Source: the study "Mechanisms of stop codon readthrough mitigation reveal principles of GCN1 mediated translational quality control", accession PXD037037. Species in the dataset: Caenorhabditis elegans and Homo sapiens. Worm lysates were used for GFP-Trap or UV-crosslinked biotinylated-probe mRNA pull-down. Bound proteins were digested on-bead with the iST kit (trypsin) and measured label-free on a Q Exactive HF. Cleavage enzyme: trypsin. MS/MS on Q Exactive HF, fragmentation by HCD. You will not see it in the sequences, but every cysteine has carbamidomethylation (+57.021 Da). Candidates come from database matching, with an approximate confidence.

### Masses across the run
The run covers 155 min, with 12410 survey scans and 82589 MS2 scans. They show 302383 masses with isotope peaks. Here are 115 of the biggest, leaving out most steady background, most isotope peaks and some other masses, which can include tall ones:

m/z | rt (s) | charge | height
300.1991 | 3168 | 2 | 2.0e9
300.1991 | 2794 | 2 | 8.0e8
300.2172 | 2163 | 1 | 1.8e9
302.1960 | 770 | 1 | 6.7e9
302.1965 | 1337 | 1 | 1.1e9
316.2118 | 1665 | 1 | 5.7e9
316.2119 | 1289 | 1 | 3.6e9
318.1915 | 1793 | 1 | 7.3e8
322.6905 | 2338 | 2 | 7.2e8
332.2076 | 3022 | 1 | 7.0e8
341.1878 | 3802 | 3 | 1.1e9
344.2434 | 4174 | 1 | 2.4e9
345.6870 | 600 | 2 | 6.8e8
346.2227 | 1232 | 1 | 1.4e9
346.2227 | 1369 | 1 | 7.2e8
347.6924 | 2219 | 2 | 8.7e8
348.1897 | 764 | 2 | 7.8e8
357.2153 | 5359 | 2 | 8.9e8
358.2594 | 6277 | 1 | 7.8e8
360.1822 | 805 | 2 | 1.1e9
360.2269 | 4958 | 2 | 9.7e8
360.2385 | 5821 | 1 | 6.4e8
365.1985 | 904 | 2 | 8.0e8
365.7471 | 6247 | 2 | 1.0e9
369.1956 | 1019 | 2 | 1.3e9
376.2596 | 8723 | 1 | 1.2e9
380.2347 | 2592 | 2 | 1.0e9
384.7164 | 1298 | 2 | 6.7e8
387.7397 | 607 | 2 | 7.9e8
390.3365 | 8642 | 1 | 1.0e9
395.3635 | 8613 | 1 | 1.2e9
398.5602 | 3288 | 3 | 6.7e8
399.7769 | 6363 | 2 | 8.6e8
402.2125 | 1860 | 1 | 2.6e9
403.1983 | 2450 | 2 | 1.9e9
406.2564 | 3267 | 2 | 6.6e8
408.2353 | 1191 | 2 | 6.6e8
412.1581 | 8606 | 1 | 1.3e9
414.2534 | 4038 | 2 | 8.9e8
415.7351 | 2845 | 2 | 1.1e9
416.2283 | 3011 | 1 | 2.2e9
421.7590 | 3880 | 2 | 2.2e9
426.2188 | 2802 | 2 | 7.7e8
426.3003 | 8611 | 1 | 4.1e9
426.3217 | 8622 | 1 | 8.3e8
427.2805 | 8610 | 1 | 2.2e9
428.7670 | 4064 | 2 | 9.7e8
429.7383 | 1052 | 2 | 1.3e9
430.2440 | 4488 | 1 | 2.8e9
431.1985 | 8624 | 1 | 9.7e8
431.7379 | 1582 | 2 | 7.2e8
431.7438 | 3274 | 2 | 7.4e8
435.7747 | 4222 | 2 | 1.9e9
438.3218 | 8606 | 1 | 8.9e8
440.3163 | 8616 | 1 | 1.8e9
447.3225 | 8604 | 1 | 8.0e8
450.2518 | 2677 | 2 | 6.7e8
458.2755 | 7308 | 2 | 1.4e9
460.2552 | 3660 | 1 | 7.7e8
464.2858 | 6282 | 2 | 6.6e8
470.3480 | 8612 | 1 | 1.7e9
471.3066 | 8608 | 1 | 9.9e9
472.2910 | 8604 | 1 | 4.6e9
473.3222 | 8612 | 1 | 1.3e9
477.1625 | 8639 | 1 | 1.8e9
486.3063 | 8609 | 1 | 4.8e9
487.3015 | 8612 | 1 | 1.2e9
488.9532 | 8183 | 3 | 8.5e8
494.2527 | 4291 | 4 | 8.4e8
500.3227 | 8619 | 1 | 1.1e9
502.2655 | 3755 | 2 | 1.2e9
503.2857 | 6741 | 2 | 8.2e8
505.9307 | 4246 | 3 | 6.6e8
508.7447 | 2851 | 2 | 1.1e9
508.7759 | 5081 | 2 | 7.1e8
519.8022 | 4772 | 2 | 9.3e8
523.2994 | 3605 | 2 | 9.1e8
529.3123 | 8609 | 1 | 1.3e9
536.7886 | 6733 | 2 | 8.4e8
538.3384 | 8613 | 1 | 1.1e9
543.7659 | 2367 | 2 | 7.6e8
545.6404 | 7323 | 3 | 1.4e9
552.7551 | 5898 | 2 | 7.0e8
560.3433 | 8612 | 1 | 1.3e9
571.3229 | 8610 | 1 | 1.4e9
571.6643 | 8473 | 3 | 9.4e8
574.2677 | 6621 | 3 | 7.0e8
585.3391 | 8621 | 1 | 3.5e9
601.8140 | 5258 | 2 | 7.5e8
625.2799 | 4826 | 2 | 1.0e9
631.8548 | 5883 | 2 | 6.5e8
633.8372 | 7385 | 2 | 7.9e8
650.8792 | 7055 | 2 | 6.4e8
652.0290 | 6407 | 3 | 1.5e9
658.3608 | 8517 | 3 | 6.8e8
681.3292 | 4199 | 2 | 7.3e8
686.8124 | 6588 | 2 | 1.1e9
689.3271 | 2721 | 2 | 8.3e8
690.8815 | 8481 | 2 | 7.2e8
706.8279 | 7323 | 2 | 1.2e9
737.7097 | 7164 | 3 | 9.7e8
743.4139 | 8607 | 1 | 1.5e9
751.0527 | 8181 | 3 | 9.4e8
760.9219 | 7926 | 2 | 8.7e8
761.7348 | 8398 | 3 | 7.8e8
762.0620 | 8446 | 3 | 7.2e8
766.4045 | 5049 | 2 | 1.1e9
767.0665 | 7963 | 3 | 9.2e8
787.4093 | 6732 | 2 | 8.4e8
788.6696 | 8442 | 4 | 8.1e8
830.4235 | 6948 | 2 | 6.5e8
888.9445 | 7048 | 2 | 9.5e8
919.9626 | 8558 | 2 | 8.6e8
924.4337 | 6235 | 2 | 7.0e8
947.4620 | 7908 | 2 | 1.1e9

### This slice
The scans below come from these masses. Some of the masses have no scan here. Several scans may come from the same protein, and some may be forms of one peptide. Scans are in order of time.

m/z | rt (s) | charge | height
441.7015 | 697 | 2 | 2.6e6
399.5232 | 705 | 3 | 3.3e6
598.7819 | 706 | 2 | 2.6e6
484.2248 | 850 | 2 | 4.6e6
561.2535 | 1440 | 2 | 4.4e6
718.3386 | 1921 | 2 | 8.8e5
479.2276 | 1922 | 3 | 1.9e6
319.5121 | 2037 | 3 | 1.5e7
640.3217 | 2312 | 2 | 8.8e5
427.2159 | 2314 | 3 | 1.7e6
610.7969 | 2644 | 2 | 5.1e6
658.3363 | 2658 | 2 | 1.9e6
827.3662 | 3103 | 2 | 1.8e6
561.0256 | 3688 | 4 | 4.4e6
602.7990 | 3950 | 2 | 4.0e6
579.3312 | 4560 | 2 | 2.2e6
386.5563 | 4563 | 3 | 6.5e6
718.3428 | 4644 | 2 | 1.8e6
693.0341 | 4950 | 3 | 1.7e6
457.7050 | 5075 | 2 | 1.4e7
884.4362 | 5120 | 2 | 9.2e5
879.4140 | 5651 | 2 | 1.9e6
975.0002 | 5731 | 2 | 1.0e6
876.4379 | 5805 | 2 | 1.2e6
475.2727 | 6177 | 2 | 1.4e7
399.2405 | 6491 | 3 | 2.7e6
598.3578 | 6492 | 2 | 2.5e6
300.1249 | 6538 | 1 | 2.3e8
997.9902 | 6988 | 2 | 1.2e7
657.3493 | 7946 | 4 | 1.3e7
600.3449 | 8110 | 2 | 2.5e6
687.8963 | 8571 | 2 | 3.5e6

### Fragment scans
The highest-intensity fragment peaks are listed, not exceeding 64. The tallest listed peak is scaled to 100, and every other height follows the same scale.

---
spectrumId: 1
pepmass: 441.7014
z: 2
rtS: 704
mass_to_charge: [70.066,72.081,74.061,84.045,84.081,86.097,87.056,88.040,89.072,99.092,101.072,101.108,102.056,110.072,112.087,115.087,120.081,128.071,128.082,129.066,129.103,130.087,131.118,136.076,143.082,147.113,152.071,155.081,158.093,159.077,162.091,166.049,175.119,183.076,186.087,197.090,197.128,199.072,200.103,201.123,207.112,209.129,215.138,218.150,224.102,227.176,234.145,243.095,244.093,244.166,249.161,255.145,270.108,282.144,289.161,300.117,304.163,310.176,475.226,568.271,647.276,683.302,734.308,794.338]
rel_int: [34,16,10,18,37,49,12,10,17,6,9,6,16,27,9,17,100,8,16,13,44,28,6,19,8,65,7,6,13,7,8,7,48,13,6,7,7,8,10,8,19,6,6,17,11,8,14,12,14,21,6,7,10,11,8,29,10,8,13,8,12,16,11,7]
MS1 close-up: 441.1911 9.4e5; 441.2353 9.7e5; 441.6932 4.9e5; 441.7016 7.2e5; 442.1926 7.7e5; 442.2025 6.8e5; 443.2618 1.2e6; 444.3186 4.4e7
What each peak is:
- 175.119: y1 +R
- 568.271: y4 +ETY
- 683.302: y5 +D
- 200.103: b2 +AQ
- 158.093: y1-NH3
- 794.338: y6-NH3
- 183.076: b2-NH3
- 74.061: T immonium
- 84.045: E-H2O immonium
- 88.040: D immonium
- 101.072: Q immonium
- 102.056: E immonium
- 112.087: R-NH3 immonium
- 136.076: Y immonium
Candidates, best first:
* AQDETYR (strong)
Protein: Spectrin beta chain (unc-70, E0AHA7)

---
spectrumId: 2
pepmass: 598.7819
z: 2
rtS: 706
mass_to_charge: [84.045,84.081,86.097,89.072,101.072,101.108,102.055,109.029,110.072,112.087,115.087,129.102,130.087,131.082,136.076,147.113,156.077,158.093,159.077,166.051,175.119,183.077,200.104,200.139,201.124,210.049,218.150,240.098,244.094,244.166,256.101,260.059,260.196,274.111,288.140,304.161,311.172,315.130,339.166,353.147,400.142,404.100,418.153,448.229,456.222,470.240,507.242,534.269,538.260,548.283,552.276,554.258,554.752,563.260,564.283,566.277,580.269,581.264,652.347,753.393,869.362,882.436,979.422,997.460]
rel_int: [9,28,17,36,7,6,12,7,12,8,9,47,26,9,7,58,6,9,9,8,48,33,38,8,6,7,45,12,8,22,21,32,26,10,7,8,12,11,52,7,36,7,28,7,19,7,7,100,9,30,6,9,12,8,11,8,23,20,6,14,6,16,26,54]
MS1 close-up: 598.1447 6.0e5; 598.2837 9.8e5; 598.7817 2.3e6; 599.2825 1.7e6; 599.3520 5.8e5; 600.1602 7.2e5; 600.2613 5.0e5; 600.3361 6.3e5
Relative to scan 1, this peptide measures about 314.16 Da heavier. Shared peaks include scan 1's b2. Moved by the same mass: that scan's y4 to 882.436 (y7 here), y5 to 997.460 (y8 here).
What each peak is:
- 147.113: y1 +K
- 218.150: y2 +A
- 652.347: y5 +YRD
- 753.393: y6 +T
- 882.436: y7 +E
- 997.460: y8 +D
- 563.260: y9^2+ +Q
- 200.104: b2 +AQ
- 315.130: b3 +D
- 979.422: b8
- 129.102: y1-H2O
- 130.087: y1-NH3
- 200.139: y2-H2O
- 201.124: y2-NH3
- 554.258: y9-H2O^2+
- 554.752: y9-NH3^2+
- 183.077: b2-NH3
- 84.045: E-H2O immonium
- 84.081: K-NH3 immonium
- 101.072: Q immonium
- 101.108: K immonium
- 102.055: E immonium
- 112.087: R-NH3 immonium
- 136.076: Y immonium
Candidates, best first:
* AQDETYRDAK (very strong)
Protein: Spectrin beta chain (unc-70, E0AHA7)

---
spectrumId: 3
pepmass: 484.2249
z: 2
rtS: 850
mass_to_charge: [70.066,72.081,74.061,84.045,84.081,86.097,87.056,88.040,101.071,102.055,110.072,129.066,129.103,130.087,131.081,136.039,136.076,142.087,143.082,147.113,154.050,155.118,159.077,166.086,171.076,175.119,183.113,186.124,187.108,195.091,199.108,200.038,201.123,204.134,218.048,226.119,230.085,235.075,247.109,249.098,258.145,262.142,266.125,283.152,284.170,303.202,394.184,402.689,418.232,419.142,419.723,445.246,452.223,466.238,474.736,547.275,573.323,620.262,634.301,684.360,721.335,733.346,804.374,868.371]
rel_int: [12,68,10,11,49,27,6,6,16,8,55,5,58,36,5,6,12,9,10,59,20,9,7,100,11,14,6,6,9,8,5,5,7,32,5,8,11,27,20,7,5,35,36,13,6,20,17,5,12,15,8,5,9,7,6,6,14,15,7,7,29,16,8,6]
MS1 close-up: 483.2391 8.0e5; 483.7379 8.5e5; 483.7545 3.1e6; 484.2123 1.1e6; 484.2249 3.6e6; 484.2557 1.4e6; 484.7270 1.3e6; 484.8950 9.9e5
What each peak is:
- 147.113: y1 +K
- 204.134: y2 +G
- 303.202: y3 +V
- 418.232: y4 +D
- 547.275: y5 +E
- 634.301: y6 +S
- 721.335: y7 +S
- 868.371: y8 +M(ox)
- 247.109: b2 +VM(ox)
- 129.103: y1-H2O
- 130.087: y1-NH3
- 186.124: y2-H2O
- 187.108: y2-NH3
- 804.374: y8-CH4SO
- 183.113: b2-CH4SO
- 452.223: precursor-CH4SO^2+
- 419.142: internal SSED
- 72.081: V immonium
- 84.045: E-H2O immonium
- 84.081: K-NH3 immonium
- 88.040: D immonium
- 102.055: E immonium
Candidates, best first:
* VM(ox)SSEDVGK (very strong)
Protein: Spectrin beta chain (unc-70, E0AHA7)

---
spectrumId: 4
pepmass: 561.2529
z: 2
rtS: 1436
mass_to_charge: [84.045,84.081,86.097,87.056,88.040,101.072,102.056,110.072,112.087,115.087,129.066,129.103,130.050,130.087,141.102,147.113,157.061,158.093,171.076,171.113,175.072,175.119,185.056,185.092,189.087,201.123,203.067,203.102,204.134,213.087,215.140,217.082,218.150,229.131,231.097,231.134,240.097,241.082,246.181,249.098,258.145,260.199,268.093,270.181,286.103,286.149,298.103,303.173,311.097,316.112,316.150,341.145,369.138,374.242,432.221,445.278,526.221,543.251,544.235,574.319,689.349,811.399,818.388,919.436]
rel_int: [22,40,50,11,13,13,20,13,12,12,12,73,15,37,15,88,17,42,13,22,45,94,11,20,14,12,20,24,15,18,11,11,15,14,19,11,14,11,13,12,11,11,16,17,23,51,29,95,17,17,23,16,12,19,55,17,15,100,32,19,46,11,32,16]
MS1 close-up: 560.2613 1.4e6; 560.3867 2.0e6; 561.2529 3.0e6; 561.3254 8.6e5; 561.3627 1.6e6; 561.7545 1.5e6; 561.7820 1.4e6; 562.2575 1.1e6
What each peak is:
- 147.113: y1 +K
- 246.181: y2 +V
- 374.242: y4 +AG
- 445.278: y5 +A
- 574.319: y6 +E
- 689.349: y7 +D
- 818.388: y8 +E
- 919.436: y9 +T
- 203.067: b2 +DS
- 129.103: y1-H2O
- 130.087: y1-NH3
- 185.056: b2-H2O
- 286.103: b3-H2O
- 88.040: a1
- 175.072: a2
- 298.103: internal DEA-H2O
- 316.112: internal DEA
- 84.045: E-H2O immonium
- 84.081: K-NH3 immonium
- 102.056: E immonium
Candidates, best first:
* DSTEDEAAGVK (very strong)
Protein: Eukaryotic translation initiation factor 5B (iffb-1, G5EGT7)

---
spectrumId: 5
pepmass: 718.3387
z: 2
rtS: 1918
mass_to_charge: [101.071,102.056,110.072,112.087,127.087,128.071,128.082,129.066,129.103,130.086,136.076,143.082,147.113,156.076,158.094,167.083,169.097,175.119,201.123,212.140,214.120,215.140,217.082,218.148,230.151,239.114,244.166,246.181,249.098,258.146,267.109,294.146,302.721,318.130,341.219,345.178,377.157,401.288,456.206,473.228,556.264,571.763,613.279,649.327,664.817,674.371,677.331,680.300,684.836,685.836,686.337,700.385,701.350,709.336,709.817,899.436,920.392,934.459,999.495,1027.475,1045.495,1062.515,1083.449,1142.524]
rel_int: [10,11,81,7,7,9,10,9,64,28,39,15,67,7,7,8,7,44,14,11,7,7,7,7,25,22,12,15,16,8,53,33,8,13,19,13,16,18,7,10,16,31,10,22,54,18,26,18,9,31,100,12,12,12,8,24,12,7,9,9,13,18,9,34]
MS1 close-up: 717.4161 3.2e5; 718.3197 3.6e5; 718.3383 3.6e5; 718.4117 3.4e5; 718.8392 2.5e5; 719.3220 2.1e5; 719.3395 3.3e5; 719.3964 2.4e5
What each peak is:
- 147.113: y1 +K
- 294.146: y2 +M(ox)
- 556.264: b4
- 899.436: b7 +TLE
- 1142.524: b9 +QD
- 571.763: b9^2+
- 129.103: y1-H2O
- 130.086: y1-NH3
- 230.151: y2-CH4SO
- 345.178: y3-CH4SO
- 686.337: precursor-CH4SO^2+
- 709.336: precursor-H2O^2+
- 709.817: precursor-NH3^2+
- 101.071: Q immonium
- 102.056: E immonium
- 110.072: H immonium
- 112.087: R-NH3 immonium
Candidates, best first:
* HRFDTLEQDM(ox)K (strong)
Protein: Spectrin beta chain (unc-70, E0AHA7)

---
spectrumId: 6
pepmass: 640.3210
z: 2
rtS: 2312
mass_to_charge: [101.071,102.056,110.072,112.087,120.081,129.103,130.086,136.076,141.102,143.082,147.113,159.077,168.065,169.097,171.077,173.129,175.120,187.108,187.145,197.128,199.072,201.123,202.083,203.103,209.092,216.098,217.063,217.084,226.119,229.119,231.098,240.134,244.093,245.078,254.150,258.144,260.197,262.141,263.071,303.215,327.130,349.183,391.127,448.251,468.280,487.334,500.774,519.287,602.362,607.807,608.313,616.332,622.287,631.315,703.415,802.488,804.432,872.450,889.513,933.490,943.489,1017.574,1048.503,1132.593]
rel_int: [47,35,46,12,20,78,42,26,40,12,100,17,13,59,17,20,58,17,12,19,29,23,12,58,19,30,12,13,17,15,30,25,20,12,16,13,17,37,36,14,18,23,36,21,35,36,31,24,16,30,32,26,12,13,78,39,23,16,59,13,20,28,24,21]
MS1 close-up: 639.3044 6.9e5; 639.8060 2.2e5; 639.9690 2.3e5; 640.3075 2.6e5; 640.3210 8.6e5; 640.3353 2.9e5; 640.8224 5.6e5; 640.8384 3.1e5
What each peak is:
- 147.113: y1 +K
- 303.215: y2 +R
- 487.334: y4 +AI
- 602.362: y5 +D
- 703.415: y6 +T
- 802.488: y7 +V
- 889.513: y8 +S
- 1017.574: y9 +Q
- 1132.593: y10 +D
- 263.071: b2 +M(ox)D
- 391.127: b3 +Q
- 129.103: y1-H2O
- 130.086: y1-NH3
- 500.774: y9-NH3^2+
- 199.072: b2-CH4SO
- 327.130: b3-CH4SO
- 631.315: precursor-H2O^2+
- 101.071: Q immonium
- 112.087: R-NH3 immonium
Candidates, best first:
* M(ox)DQSVTDAIRK (very strong)
Protein: CDK5RAP3 protein homolog (cdkr-3, Q9U2Y2)

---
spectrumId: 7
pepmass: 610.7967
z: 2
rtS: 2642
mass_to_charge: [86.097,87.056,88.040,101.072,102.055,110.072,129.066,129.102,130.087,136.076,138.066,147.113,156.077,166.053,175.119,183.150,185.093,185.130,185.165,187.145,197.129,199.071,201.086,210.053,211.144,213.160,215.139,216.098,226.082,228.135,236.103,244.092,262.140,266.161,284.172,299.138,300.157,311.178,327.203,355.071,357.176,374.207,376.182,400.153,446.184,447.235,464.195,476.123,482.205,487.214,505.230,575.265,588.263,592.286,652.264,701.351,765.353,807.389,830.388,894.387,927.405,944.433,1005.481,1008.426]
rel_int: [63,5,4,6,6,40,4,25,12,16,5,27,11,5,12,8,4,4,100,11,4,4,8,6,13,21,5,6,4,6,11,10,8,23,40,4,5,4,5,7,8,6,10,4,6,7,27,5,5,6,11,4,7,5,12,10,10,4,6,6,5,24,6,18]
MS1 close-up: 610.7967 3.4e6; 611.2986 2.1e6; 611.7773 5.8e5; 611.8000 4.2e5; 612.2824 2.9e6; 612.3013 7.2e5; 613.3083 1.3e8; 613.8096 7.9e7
What each peak is:
- 147.113: y1 +K
- 262.140: y2 +D
- 376.182: y3 +N
- 505.230: y4 +E
- 652.264: y5 +M(ox)
- 765.353: y6 +L
- 894.387: y7 +E
- 1008.426: y8 +N
- 213.160: b2 +VI
- 327.203: b3 +N
- 129.102: y1-H2O
- 130.087: y1-NH3
- 487.214: y4-H2O
- 588.263: y5-CH4SO
- 701.351: y6-CH4SO
- 830.388: y7-CH4SO
- 944.433: y8-CH4SO
- 185.165: a2
- 357.176: internal INE
- 86.097: L/I immonium
- 87.056: N immonium
- 88.040: D immonium
- 102.055: E immonium
Candidates, best first:
* VINELM(ox)ENDK (very strong)
Protein: Spectrin beta chain (unc-70, E0AHA7)

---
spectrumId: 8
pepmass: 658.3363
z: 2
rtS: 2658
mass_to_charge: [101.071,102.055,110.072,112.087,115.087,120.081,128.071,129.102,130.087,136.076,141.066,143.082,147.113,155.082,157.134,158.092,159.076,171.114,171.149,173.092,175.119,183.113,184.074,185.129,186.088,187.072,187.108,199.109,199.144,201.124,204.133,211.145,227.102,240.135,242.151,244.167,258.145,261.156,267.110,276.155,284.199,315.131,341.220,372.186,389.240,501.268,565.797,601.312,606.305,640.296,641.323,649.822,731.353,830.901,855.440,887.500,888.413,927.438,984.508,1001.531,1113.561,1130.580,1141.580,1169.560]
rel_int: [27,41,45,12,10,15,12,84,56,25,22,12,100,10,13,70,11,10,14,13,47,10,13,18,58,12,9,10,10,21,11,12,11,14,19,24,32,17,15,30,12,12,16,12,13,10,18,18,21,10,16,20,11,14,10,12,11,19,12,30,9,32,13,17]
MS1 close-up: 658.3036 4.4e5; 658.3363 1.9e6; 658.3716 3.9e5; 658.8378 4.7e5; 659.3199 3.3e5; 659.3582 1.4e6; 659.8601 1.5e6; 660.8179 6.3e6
What each peak is:
- 147.113: y1 +K
- 276.155: y2 +E
- 389.240: y3 +L
- 887.500: y7
- 1001.531: y8 +N
- 501.268: y8^2+
- 1130.580: y9 +E
- 565.797: y9^2+
- 601.312: y10^2+ +A
- 186.088: b2 +NA
- 315.131: b3 +E
- 927.438: b8
- 1169.560: b10 +LE
- 129.102: y1-H2O
- 130.087: y1-NH3
- 258.145: y2-H2O
- 984.508: y8-NH3
- 1113.561: y9-NH3
- 158.092: a2
- 649.822: precursor-NH3^2+
- 102.055: E immonium
- 112.087: R-NH3 immonium
Candidates, best first:
* NAENNLRDLEK (very strong)
Protein: Spectrin beta chain (unc-70, E0AHA7)

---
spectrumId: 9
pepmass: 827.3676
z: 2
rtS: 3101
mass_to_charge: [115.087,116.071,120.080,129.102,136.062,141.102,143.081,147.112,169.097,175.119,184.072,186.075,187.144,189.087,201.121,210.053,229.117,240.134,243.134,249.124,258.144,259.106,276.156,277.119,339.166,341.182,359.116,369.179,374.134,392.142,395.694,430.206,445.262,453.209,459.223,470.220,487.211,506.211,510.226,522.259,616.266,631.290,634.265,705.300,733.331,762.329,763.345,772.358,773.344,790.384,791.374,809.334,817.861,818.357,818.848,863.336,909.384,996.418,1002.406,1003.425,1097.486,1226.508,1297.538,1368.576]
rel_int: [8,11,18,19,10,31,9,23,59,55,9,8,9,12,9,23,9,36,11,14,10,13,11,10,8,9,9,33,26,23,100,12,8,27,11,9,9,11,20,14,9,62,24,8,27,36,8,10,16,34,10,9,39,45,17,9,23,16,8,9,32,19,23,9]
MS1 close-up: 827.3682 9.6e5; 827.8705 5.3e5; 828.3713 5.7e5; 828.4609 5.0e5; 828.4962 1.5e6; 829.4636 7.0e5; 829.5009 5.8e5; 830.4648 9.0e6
What each peak is:
- 147.112: y1 +K
- 276.156: y2 +E
- 506.211: y4 +DD
- 634.265: y5 +Q
- 705.300: y6 +A
- 762.329: y7 +G
- 909.384: y8 +F
- 996.418: y9 +S
- 1097.486: y10 +T
- 1226.508: y11 +E
- 1297.538: y12 +A
- 1368.576: y13 +A
- 733.331: y14^2+ +P
- 189.087: b2 +ST
- 129.102: y1-H2O
- 616.266: y5-H2O
- 339.166: b4-H2O
- 258.144: a3
- 818.357: precursor-H2O^2+
- 818.848: precursor-NH3^2+
- 240.134: internal PAA
- 341.182: internal TPAA
- 359.116: internal QDD
- 470.220: internal PAAET
- 120.080: F immonium
Candidates, best first:
* STPAAETSFGAQDDEK (very strong)
Protein: a variant or close relative of Spectrin beta chain (unc-70, E0AHA7)

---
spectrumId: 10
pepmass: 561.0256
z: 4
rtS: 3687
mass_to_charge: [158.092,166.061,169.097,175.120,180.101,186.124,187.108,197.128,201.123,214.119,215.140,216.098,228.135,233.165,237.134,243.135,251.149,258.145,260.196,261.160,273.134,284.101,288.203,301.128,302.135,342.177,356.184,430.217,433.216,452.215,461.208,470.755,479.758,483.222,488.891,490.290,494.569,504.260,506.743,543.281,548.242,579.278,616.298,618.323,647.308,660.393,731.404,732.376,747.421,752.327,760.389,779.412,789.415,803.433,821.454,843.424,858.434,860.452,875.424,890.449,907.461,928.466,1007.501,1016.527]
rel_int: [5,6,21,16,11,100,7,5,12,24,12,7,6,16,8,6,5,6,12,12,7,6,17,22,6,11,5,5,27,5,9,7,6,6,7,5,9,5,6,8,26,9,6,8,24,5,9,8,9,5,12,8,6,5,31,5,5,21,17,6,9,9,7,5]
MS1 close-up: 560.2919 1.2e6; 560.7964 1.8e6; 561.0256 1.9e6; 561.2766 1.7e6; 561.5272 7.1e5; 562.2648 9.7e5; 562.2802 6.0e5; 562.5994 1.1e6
What each peak is:
- 175.120: y1 +R
- 433.216: y4 +GNS
- 548.242: y5 +D
- 647.308: y6 +V
- 760.389: y7 +I
- 875.424: y8 +D
- 506.743: y9^2+ +H
- 616.298: b5
- 858.434: b7 +LE
- 543.281: b9^2+ +NL
- 494.569: b13^3+
- 158.092: y1-NH3
- 356.184: b6-H2O^2+
- 258.145: internal LGS
Candidates, best first:
* NQHVHLENLGSHDIVDGNSR (very strong)
Protein: Spectrin beta chain (unc-70, E0AHA7)

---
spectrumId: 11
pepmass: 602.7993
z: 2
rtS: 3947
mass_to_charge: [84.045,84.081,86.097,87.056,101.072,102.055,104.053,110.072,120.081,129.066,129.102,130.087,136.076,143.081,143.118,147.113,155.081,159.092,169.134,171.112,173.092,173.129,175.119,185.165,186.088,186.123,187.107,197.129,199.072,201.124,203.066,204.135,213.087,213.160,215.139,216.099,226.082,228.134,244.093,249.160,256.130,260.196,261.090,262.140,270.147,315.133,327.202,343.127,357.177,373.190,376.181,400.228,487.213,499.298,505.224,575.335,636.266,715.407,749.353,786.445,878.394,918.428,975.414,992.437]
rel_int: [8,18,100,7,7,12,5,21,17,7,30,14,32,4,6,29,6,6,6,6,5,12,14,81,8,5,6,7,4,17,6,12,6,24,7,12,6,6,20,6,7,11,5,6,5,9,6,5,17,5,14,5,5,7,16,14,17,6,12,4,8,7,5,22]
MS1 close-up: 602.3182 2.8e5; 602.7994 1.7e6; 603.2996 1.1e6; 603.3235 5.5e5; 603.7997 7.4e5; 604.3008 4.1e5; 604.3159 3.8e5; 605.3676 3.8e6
Relative to scan 7, the neutral mass is about 15.99 Da lighter. Recurring here: that scan's b2, b3, y1, y2, y3 and y4. Shifted by that mass: that scan's y5 to 636.266, y6 to 749.353, y7 to 878.394, y8 to 992.437.
What each peak is:
- 147.113: y1 +K
- 262.140: y2 +D
- 376.181: y3 +N
- 505.224: y4 +E
- 636.266: y5 +M
- 749.353: y6 +L
- 878.394: y7 +E
- 992.437: y8 +N
- 213.160: b2 +VI
- 327.202: b3 +N
- 129.102: y1-H2O
- 130.087: y1-NH3
- 487.213: y4-H2O
- 975.414: y8-NH3
- 185.165: a2
- 216.099: internal NE-CO
- 226.082: internal NE-H2O
- 228.134: internal IN
- 244.093: internal NE
- 261.090: internal ME
- 357.177: internal INE
- 84.045: E-H2O immonium
- 84.081: K-NH3 immonium
- 86.097: L/I immonium
- 87.056: N immonium
- 102.055: E immonium
- 104.053: M immonium
Candidates, best first:
* VINELMENDK (very strong)
Protein: Spectrin beta chain (unc-70, E0AHA7)

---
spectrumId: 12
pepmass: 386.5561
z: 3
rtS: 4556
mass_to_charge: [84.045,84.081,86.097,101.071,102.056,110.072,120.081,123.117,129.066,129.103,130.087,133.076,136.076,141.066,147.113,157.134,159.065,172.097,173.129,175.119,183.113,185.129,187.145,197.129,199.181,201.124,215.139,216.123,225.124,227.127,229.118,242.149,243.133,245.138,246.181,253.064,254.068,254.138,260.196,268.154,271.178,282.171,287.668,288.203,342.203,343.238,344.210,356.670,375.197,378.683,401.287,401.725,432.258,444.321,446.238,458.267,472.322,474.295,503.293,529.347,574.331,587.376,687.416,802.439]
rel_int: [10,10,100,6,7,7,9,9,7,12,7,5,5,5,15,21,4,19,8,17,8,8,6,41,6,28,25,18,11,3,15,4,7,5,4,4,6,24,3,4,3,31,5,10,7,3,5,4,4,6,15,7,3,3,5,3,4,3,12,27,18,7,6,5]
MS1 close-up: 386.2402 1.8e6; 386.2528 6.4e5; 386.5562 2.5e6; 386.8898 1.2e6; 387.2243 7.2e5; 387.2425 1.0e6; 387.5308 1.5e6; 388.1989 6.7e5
What each peak is:
- 147.113: y1 +K
- 432.258: y3 +ER
- 503.293: y4 +A
- 574.331: y5 +A
- 287.668: y5^2+
- 687.416: y6 +L
- 344.210: y6^2+
- 802.439: y7 +D
- 401.725: y7^2+
- 268.154: y7^3+
- 458.267: y8^2+ +L
- 243.133: b2 +EL
- 129.103: y1-H2O
- 130.087: y1-NH3
- 225.124: b2-H2O
- 102.056: a1
- 215.139: a2
- 342.203: internal LLD
- 84.045: E-H2O immonium
- 84.081: K-NH3 immonium
- 86.097: L/I immonium
Candidates, best first:
* ELLDLAAERK (very strong)
Protein: Spectrin beta chain (unc-70, E0AHA7)

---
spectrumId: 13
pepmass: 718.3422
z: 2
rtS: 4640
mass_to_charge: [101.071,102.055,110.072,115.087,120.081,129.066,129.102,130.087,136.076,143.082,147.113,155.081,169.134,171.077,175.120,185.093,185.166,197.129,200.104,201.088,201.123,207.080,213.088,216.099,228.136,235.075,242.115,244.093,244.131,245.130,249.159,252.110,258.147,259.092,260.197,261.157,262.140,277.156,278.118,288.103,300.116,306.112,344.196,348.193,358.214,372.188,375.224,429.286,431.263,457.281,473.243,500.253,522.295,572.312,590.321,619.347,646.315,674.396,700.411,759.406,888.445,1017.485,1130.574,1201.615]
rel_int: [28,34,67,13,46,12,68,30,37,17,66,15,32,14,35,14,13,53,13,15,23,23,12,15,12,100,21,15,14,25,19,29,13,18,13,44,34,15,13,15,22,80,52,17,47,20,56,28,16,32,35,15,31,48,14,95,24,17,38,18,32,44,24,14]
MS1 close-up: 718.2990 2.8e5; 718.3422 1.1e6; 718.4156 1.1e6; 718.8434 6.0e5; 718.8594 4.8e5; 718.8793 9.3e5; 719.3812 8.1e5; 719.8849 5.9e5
What each peak is:
- 147.113: y1 +K
- 261.157: y2 +N
- 646.315: y5 +EQQ
- 759.406: y6 +L
- 888.445: y7 +E
- 1017.485: y8 +E
- 1130.574: y9 +L
- 1201.615: y10 +A
- 235.075: b2 +M(ox)S
- 306.112: b3 +A
- 129.102: y1-H2O
- 130.087: y1-NH3
- 244.131: y2-NH3
- 372.188: y3-NH3
- 500.253: y4-NH3
- 171.077: b2-CH4SO
- 242.115: b3-CH4SO
- 288.103: b3-H2O
- 207.080: a2
- 278.118: a3
- 101.071: Q immonium
- 102.055: E immonium
Candidates, best first:
* M(ox)SALEELEQQNK (very strong)
Protein: Septin (unc-59, Q9U334)

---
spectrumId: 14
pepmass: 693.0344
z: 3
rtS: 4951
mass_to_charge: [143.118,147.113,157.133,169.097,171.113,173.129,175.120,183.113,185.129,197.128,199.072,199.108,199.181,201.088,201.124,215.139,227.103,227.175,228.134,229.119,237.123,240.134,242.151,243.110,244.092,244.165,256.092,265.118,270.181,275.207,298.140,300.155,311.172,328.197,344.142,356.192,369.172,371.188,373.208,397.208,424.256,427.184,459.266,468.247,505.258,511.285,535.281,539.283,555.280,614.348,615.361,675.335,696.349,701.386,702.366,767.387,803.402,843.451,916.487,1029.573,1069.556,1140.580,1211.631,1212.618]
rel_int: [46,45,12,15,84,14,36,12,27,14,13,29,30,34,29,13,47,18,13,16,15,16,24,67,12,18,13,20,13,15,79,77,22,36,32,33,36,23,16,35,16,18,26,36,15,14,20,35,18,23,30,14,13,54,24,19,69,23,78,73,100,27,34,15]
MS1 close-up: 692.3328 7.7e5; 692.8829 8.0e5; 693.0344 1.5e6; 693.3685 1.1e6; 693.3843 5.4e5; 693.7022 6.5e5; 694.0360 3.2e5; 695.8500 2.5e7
What each peak is:
- 147.113: y1 +K
- 275.207: y2 +K
- 505.258: y4 +DD
- 701.386: y6 +PV
- 843.451: y8 +AA
- 1069.556: y10 +PE
- 535.281: y10^2+
- 1140.580: y11 +A
- 1211.631: y12 +A
- 171.113: b2 +VA
- 300.155: b3 +E
- 696.349: b7
- 767.387: b8 +A
- 373.208: y3-NH3
- 143.118: a2
- 240.134: internal AAP
- 242.151: internal AVA
- 298.140: internal APE
- 397.208: internal EVAP
- 427.184: internal PVDD
- 468.247: internal PEAVA
- 539.283: internal PEAVAA
- 555.280: internal PVDDK
Candidates, best first:
* VAEVAPEAVAAPEAAPVDDKK (very strong)
Protein: Eukaryotic translation initiation factor 5B (iffb-1, G5EGT7)

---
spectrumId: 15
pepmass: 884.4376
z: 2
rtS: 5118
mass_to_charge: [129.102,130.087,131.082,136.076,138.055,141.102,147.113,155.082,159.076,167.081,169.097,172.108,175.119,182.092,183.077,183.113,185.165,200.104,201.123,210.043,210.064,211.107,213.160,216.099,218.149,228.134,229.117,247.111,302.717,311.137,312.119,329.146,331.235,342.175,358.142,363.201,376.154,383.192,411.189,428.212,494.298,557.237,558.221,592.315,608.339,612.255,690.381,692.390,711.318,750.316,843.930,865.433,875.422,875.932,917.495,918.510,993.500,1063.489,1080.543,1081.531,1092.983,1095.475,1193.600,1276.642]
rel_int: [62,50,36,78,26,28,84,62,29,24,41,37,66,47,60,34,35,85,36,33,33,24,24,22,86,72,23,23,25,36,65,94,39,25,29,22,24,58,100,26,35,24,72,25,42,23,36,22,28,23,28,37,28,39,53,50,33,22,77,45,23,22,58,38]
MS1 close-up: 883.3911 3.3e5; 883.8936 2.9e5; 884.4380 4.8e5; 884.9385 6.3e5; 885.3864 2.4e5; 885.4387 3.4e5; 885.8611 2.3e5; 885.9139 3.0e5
What each peak is:
- 147.113: y1 +K
- 218.149: y2 +A
- 331.235: y3 +L
- 494.298: y4 +Y
- 608.339: y5 +N
- 865.433: y7 +QE
- 993.500: y8 +Q
- 1080.543: y9 +S
- 1193.600: y10 +L
- 200.104: b2 +QA
- 329.146: b3 +E
- 428.212: b4 +V
- 129.102: y1-H2O
- 130.087: y1-NH3
- 201.123: y2-NH3
- 182.092: b2-H2O
- 183.077: b2-NH3
- 311.137: b3-H2O
- 312.119: b3-NH3
- 411.189: b4-NH3
- 557.237: b5-H2O
- 558.221: b5-NH3
- 172.108: a2
- 875.422: precursor-H2O^2+
- 875.932: precursor-NH3^2+
- 211.107: internal EV-H2O
- 216.099: internal SQ
- 229.117: internal EV
- 247.111: internal VM(ox)
- 358.142: internal EVM(ox)-H2O
- 376.154: internal EVM(ox)
- 136.076: Y immonium
Candidates, best first:
* QAEVM(ox)LSQQENYLAK (very strong)
Protein: Spectrin beta chain (unc-70, E0AHA7)

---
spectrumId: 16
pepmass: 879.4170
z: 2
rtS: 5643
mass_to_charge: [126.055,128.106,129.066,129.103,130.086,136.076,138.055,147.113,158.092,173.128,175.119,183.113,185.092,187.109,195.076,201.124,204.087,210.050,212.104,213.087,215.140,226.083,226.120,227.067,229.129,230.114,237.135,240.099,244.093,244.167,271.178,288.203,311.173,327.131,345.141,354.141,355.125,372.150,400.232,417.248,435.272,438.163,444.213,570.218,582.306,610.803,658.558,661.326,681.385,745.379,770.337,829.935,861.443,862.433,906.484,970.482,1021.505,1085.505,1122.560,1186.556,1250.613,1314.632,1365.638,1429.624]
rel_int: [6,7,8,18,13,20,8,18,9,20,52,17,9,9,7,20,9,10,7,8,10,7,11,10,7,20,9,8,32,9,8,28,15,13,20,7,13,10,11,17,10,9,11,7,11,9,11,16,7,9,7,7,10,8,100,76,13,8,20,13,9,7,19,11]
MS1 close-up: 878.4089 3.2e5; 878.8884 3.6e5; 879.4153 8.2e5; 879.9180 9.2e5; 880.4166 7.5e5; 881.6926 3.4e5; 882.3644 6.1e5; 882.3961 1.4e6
What each peak is:
- 175.119: y1 +R
- 288.203: y2 +L
- 435.272: y3 +F
- 582.306: y4 +M(ox)
- 745.379: y5 +Y
- 970.482: y7 +PQ
- 1085.505: y8 +D
- 1186.556: y9 +T
- 1314.632: y10 +Q
- 1429.624: y11 +D
- 201.124: b2 +VT
- 444.213: b4 +QD
- 158.092: y1-NH3
- 271.178: y2-NH3
- 906.484: y7-CH4SO
- 1021.505: y8-CH4SO
- 1122.560: y9-CH4SO
- 1250.613: y10-CH4SO
- 1365.638: y11-CH4SO
- 183.113: b2-H2O
- 311.173: b3-H2O
- 770.337: b7-H2O
- 173.128: a2
- 327.131: internal TQD-H2O
- 345.141: internal TQD
- 372.150: internal QDQ
- 136.076: Y immonium
Candidates, best first:
* VTQDQTDPQYM(ox)FLR (very strong)
Protein: Spectrin beta chain (unc-70, E0AHA7)

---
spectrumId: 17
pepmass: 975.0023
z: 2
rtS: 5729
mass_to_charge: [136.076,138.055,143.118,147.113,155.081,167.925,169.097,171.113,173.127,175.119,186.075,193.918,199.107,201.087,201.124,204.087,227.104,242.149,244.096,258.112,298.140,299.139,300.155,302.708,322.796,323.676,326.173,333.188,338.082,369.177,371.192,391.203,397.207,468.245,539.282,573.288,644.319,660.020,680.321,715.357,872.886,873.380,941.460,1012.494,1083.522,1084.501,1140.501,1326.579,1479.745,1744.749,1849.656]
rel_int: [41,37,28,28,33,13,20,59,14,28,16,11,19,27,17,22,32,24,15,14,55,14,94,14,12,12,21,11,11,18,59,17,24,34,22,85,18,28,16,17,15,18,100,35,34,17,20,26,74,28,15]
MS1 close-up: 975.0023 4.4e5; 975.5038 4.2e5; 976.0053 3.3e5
Relative to scan 14, the neutral mass is about 128.09 Da lighter. Shared peaks include scan 14's b2, b3 and y1. Moved by the same mass: scan 14's y6 to 573.288 (y5 here), y8 to 715.357 (y7 here), y10 to 941.460 (y9 here), y11 to 1012.494 (y10 here), y12 to 1083.522 (y11 here).
What each peak is:
- 147.113: y1 +K
- 573.288: y5
- 644.319: y6 +A
- 715.357: y7 +A
- 941.460: y9 +PE
- 1012.494: y10 +A
- 1083.522: y11 +A
- 1479.745: y15
- 171.113: b2 +VA
- 300.155: b3 +E
- 143.118: a2
- 242.149: internal AVA
- 298.140: internal APE
- 369.177: internal APEA
- 371.192: internal AEVA
- 397.207: internal EVAP
- 468.245: internal PEAVA
- 539.282: internal PEAVAA
Candidates, best first:
* VAEVAPEAVAAPEAAPVDDK (strong)
Protein: Eukaryotic translation initiation factor 5B (iffb-1, G5EGT7)

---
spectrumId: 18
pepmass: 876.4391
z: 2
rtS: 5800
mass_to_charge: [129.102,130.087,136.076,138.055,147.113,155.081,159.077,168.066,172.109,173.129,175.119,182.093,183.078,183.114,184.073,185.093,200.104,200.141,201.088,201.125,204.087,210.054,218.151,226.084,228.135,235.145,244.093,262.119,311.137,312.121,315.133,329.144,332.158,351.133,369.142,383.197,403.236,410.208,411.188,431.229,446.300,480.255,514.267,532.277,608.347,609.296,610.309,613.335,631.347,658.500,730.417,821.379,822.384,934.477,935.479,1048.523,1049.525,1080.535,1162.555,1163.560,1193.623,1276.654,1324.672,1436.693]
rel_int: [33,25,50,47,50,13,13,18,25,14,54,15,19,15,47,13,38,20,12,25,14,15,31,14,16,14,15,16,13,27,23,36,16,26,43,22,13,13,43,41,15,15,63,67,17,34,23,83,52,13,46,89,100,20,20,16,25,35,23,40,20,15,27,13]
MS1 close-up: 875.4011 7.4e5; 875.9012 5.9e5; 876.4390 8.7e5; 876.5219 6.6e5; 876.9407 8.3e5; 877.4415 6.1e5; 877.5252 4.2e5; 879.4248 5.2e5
Against scan 15, the neutral mass is about 16.00 Da lighter. The peaks in common include that scan's b2, b3, y1, y2, y5, y9 and y10.
What each peak is:
- 147.113: y1 +K
- 218.151: y2 +A
- 608.347: y5 +NYL
- 1080.535: y9
- 1193.623: y10 +L
- 1324.672: y11 +M
- 200.104: b2 +QA
- 329.144: b3 +E
- 129.102: y1-H2O
- 130.087: y1-NH3
- 200.141: y2-H2O
- 201.125: y2-NH3
- 182.093: b2-H2O
- 183.078: b2-NH3
- 311.137: b3-H2O
- 312.121: b3-NH3
- 410.208: b4-H2O
- 411.188: b4-NH3
- 172.109: a2
- 136.076: Y immonium
Candidates, best first:
* QAEVMLSQQENYLAK (very strong)
Protein: Spectrin beta chain (unc-70, E0AHA7)

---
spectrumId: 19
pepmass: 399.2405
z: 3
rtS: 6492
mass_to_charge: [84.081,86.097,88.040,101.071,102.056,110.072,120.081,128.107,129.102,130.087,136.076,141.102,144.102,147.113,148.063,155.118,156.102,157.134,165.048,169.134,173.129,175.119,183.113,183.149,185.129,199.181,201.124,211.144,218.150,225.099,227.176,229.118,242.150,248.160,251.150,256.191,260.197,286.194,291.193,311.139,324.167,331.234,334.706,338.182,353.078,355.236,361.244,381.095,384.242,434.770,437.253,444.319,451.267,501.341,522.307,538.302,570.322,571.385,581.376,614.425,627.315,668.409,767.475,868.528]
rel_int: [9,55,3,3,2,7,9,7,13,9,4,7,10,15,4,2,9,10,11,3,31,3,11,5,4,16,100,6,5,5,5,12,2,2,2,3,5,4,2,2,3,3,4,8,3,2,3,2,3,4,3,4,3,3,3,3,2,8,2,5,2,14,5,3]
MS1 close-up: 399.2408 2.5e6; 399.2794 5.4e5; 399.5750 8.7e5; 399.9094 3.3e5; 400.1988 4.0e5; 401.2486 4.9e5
What each peak is:
- 147.113: y1 +K
- 218.150: y2 +A
- 331.234: y3 +L
- 444.319: y4 +L
- 581.376: y5 +H
- 291.193: y5^2+
- 668.409: y6 +S
- 334.706: y6^2+
- 767.475: y7 +V
- 384.242: y7^2+
- 868.528: y8 +T
- 434.770: y8^2+
- 229.118: b2 +DI
- 129.102: y1-H2O
- 130.087: y1-NH3
- 88.040: a1
- 201.124: a2
- 157.134: internal LA-CO
- 185.129: internal LA
- 199.181: internal LL-CO
- 225.099: internal SH
- 227.176: internal LL
- 251.150: internal HL
- 324.167: internal VSH
- 338.182: internal SHL
- 437.253: internal VSHL
- 451.267: internal SHLL
- 84.081: K-NH3 immonium
- 86.097: L/I immonium
- 110.072: H immonium
Candidates, best first:
* DIVTVSHLLAK (very strong)
Protein: Spectrin beta chain (unc-70, E0AHA7)

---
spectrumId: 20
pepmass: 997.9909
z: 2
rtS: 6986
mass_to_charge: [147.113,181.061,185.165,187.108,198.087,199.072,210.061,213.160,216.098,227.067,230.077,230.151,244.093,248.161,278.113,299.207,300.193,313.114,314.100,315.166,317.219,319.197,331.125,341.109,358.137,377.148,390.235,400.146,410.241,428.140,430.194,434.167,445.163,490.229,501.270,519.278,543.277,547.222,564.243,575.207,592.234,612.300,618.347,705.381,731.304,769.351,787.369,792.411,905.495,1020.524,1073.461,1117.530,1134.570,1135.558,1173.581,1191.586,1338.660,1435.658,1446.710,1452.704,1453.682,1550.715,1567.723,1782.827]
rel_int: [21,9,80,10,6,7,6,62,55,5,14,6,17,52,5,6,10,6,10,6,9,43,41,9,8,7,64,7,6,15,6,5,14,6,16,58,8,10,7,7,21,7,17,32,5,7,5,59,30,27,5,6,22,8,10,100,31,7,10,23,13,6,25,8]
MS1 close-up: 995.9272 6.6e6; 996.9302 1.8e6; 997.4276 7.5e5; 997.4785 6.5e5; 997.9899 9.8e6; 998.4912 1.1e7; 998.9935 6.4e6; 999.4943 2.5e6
What each peak is:
- 147.113: y1 +K
- 248.161: y2 +T
- 319.197: y3 +A
- 390.235: y4 +A
- 519.278: y5 +E
- 618.347: y6 +V
- 705.381: y7 +S
- 792.411: y8 +S
- 905.495: y9 +L
- 1020.524: y10 +D
- 1134.570: y11 +N
- 1191.586: y12 +G
- 1338.660: y13 +F
- 1452.704: y14 +N
- 1567.723: y15 +D
- 1782.827: y17 +SQ
- 213.160: b2 +LV
- 300.193: b3 +S
- 543.277: b5 +QD
- 230.151: y2-H2O
- 501.270: y5-H2O
- 1117.530: y11-NH3
- 1173.581: y12-H2O
- 1435.658: y14-NH3
- 1550.715: y15-NH3
- 410.241: b4-H2O
- 787.369: b7-NH3
- 1073.461: b10-NH3
- 185.165: a2
- 187.108: internal VS
- 198.087: internal SQ-H2O
- 216.098: internal SQ
- 230.077: internal DN
- 244.093: internal QD
- 313.114: internal SQD-H2O
- 315.166: internal VSQ
- 331.125: internal SQD
- 358.137: internal QDN
- 377.148: internal DNF
- 430.194: internal VSQD
- 434.167: internal DNFG
Candidates, best first:
* LVSQDNFGNDLSSVEAATK (very strong)
Protein: Spectrin beta chain (unc-70, E0AHA7)

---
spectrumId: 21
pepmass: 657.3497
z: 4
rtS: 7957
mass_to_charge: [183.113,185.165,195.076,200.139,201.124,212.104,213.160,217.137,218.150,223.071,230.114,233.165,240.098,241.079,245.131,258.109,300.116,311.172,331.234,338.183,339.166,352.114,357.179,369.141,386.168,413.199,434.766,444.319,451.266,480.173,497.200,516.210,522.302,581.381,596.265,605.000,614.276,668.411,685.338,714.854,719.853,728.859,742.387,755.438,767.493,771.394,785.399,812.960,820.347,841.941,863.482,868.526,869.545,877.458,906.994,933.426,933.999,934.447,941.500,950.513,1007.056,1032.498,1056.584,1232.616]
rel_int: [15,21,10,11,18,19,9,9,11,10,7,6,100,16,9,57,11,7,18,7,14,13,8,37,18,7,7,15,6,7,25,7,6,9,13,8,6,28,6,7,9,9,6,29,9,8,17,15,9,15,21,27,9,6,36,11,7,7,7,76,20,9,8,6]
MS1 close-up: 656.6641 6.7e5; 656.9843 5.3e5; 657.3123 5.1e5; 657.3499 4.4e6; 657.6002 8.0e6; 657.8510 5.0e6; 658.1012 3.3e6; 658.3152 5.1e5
Relative to scan 19, this peptide measures about 1430.67 Da heavier. Recurring here: that scan's y2, y3, y4, y5, y6, y8 and y8^2+.
What each peak is:
- 218.150: y2 +AK
- 331.234: y3 +L
- 444.319: y4 +L
- 581.381: y5 +H
- 668.411: y6 +S
- 868.526: y8 +TV
- 434.766: y8^2+
- 755.438: y14^2+
- 812.960: y15^2+ +D
- 863.482: y16^2+ +T
- 906.994: y17^2+ +S
- 605.000: y17^3+
- 950.513: y18^2+ +S
- 1007.056: y19^2+ +L
- 1056.584: y20^2+ +V
- 258.109: b2 +EQ
- 614.276: b5 +EQV
- 200.139: y2-H2O
- 201.124: y2-NH3
- 941.500: y18-H2O^2+
- 240.098: b2-H2O
- 241.079: b2-NH3
- 369.141: b3-H2O
- 497.200: b4-H2O
- 596.265: b5-H2O
- 230.114: a2
- 185.165: internal VL-CO
- 213.160: internal VL
- 338.183: internal SHL
- 339.166: internal EQV-H2O
- 357.179: internal EQV
- 386.168: internal QEQ
- 451.266: internal SHLL
Candidates, best first:
* EQEQVLSSTDTGRDIVTVSHLLAK (very strong)
Protein: Spectrin beta chain (unc-70, E0AHA7)

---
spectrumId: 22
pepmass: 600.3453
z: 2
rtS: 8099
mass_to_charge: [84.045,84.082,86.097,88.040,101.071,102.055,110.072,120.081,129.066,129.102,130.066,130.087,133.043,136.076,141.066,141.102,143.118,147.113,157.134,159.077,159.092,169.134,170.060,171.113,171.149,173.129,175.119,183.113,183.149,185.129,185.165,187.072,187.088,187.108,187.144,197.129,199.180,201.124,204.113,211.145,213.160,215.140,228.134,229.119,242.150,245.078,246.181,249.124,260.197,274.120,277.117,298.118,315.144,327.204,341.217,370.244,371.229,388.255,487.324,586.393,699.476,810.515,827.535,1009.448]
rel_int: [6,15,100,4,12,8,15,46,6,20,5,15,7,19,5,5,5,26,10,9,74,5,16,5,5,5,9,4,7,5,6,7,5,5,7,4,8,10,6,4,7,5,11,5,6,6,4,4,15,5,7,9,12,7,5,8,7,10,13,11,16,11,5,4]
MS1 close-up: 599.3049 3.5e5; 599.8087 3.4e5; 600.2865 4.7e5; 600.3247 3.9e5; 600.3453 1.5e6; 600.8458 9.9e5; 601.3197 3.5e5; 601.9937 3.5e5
What each peak is:
- 147.113: y1 +K
- 260.197: y2 +L
- 388.255: y3 +Q
- 487.324: y4 +V
- 586.393: y5 +V
- 699.476: y6 +L
- 827.535: y7 +Q
- 187.072: b2 +AD
- 129.102: y1-H2O
- 130.087: y1-NH3
- 370.244: y3-H2O
- 371.229: y3-NH3
- 810.515: y7-NH3
- 159.077: a2
- 185.165: internal LV-CO
- 213.160: internal LV
- 228.134: internal VQ
- 242.150: internal QL
- 315.144: internal WQ
- 327.204: internal VVQ
- 341.217: internal QLV
- 84.045: Q-NH3 immonium
- 84.082: K-NH3 immonium
- 86.097: L/I immonium
- 88.040: D immonium
- 101.071: Q immonium
- 159.092: W immonium
Candidates, best first:
* ADWQLVVQLK (very strong)
Protein: Eukaryotic translation initiation factor 5B (iffb-1, G5EGT7)

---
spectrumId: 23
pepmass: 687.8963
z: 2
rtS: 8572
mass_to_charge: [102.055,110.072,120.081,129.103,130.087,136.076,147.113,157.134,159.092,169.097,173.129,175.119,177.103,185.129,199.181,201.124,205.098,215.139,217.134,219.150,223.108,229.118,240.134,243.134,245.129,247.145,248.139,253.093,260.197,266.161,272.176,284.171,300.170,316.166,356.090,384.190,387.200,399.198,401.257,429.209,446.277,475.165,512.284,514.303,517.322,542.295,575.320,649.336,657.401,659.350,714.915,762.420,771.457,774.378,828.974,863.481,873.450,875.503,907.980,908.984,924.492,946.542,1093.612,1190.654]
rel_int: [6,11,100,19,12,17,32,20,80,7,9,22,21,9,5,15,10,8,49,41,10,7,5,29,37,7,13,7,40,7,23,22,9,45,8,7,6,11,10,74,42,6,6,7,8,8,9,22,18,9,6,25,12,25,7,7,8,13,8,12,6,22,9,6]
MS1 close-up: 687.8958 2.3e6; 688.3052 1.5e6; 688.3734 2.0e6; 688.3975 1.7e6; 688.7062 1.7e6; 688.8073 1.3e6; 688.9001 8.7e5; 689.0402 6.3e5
What each peak is:
- 147.113: y1 +K
- 260.197: y2 +L
- 649.336: y6
- 762.420: y7 +I
- 875.503: y8 +I
- 946.542: y9 +A
- 1093.612: y10 +F
- 1190.654: y11 +P
- 185.129: b2 +AL
- 129.103: y1-H2O
- 130.087: y1-NH3
- 316.166: y6-H2O^2+
- 157.134: a2
- 120.081: F immonium
Candidates, best first:
* ALPFAIIGSNMLK (very strong)
Protein: Septin (unc-59, Q9U334)

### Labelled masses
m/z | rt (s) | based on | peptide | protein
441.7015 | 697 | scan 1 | AQDETYR | unc-70
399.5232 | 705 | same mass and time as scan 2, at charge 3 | AQDETYRDAK | unc-70
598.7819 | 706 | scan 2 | AQDETYRDAK | unc-70
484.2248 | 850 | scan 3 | VM(ox)SSEDVGK | unc-70
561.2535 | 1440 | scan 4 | DSTEDEAAGVK | iffb-1
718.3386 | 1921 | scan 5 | HRFDTLEQDM(ox)K | unc-70
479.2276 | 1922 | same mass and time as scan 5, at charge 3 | HRFDTLEQDM(ox)K | unc-70
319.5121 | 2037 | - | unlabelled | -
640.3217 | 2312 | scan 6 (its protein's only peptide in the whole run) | M(ox)DQSVTDAIRK | cdkr-3 (rests on one peptide)
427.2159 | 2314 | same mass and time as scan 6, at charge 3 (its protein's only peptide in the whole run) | M(ox)DQSVTDAIRK | cdkr-3 (rests on one peptide)
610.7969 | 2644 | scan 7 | VINELM(ox)ENDK | unc-70
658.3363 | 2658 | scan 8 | NAENNLRDLEK | unc-70
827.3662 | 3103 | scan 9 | STPAAETSFGAQDDEK | a variant or close relative of unc-70
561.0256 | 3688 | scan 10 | NQHVHLENLGSHDIVDGNSR | unc-70
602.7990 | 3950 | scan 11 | VINELMENDK | unc-70
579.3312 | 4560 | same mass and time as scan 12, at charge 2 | ELLDLAAERK | unc-70
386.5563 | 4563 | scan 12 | ELLDLAAERK | unc-70
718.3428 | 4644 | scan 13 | M(ox)SALEELEQQNK | unc-59
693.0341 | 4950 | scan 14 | VAEVAPEAVAAPEAAPVDDKK | iffb-1
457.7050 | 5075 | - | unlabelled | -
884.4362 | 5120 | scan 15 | QAEVM(ox)LSQQENYLAK | unc-70
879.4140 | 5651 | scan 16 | VTQDQTDPQYM(ox)FLR | unc-70
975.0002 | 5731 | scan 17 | VAEVAPEAVAAPEAAPVDDK | iffb-1
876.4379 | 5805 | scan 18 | QAEVMLSQQENYLAK | unc-70
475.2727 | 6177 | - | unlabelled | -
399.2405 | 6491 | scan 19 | DIVTVSHLLAK | unc-70
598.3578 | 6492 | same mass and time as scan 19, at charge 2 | DIVTVSHLLAK | unc-70
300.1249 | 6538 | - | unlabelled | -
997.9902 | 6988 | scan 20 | LVSQDNFGNDLSSVEAATK | unc-70
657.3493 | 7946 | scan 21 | EQEQVLSSTDTGRDIVTVSHLLAK | unc-70
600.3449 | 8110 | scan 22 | ADWQLVVQLK | iffb-1
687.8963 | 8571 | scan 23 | ALPFAIIGSNMLK | unc-59

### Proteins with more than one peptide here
- Scans 1, 2, 3, 5, 7, 8, 9, 10, 11, 12, 15, 16, 18, 19, 20 and 21: 14 peptides of Spectrin beta chain (unc-70, E0AHA7) or of its close relatives.
- Scans 4, 14, 17 and 22: 4 peptides of Eukaryotic translation initiation factor 5B (iffb-1, G5EGT7). These scans cover residues 130-150, 310-320 and 1059-1068 of its 1074 residues.
- Scans 13 and 23: 2 peptides of Septin (unc-59, Q9U334). These scans cover residues 244-256 and 368-379 of its 459 residues.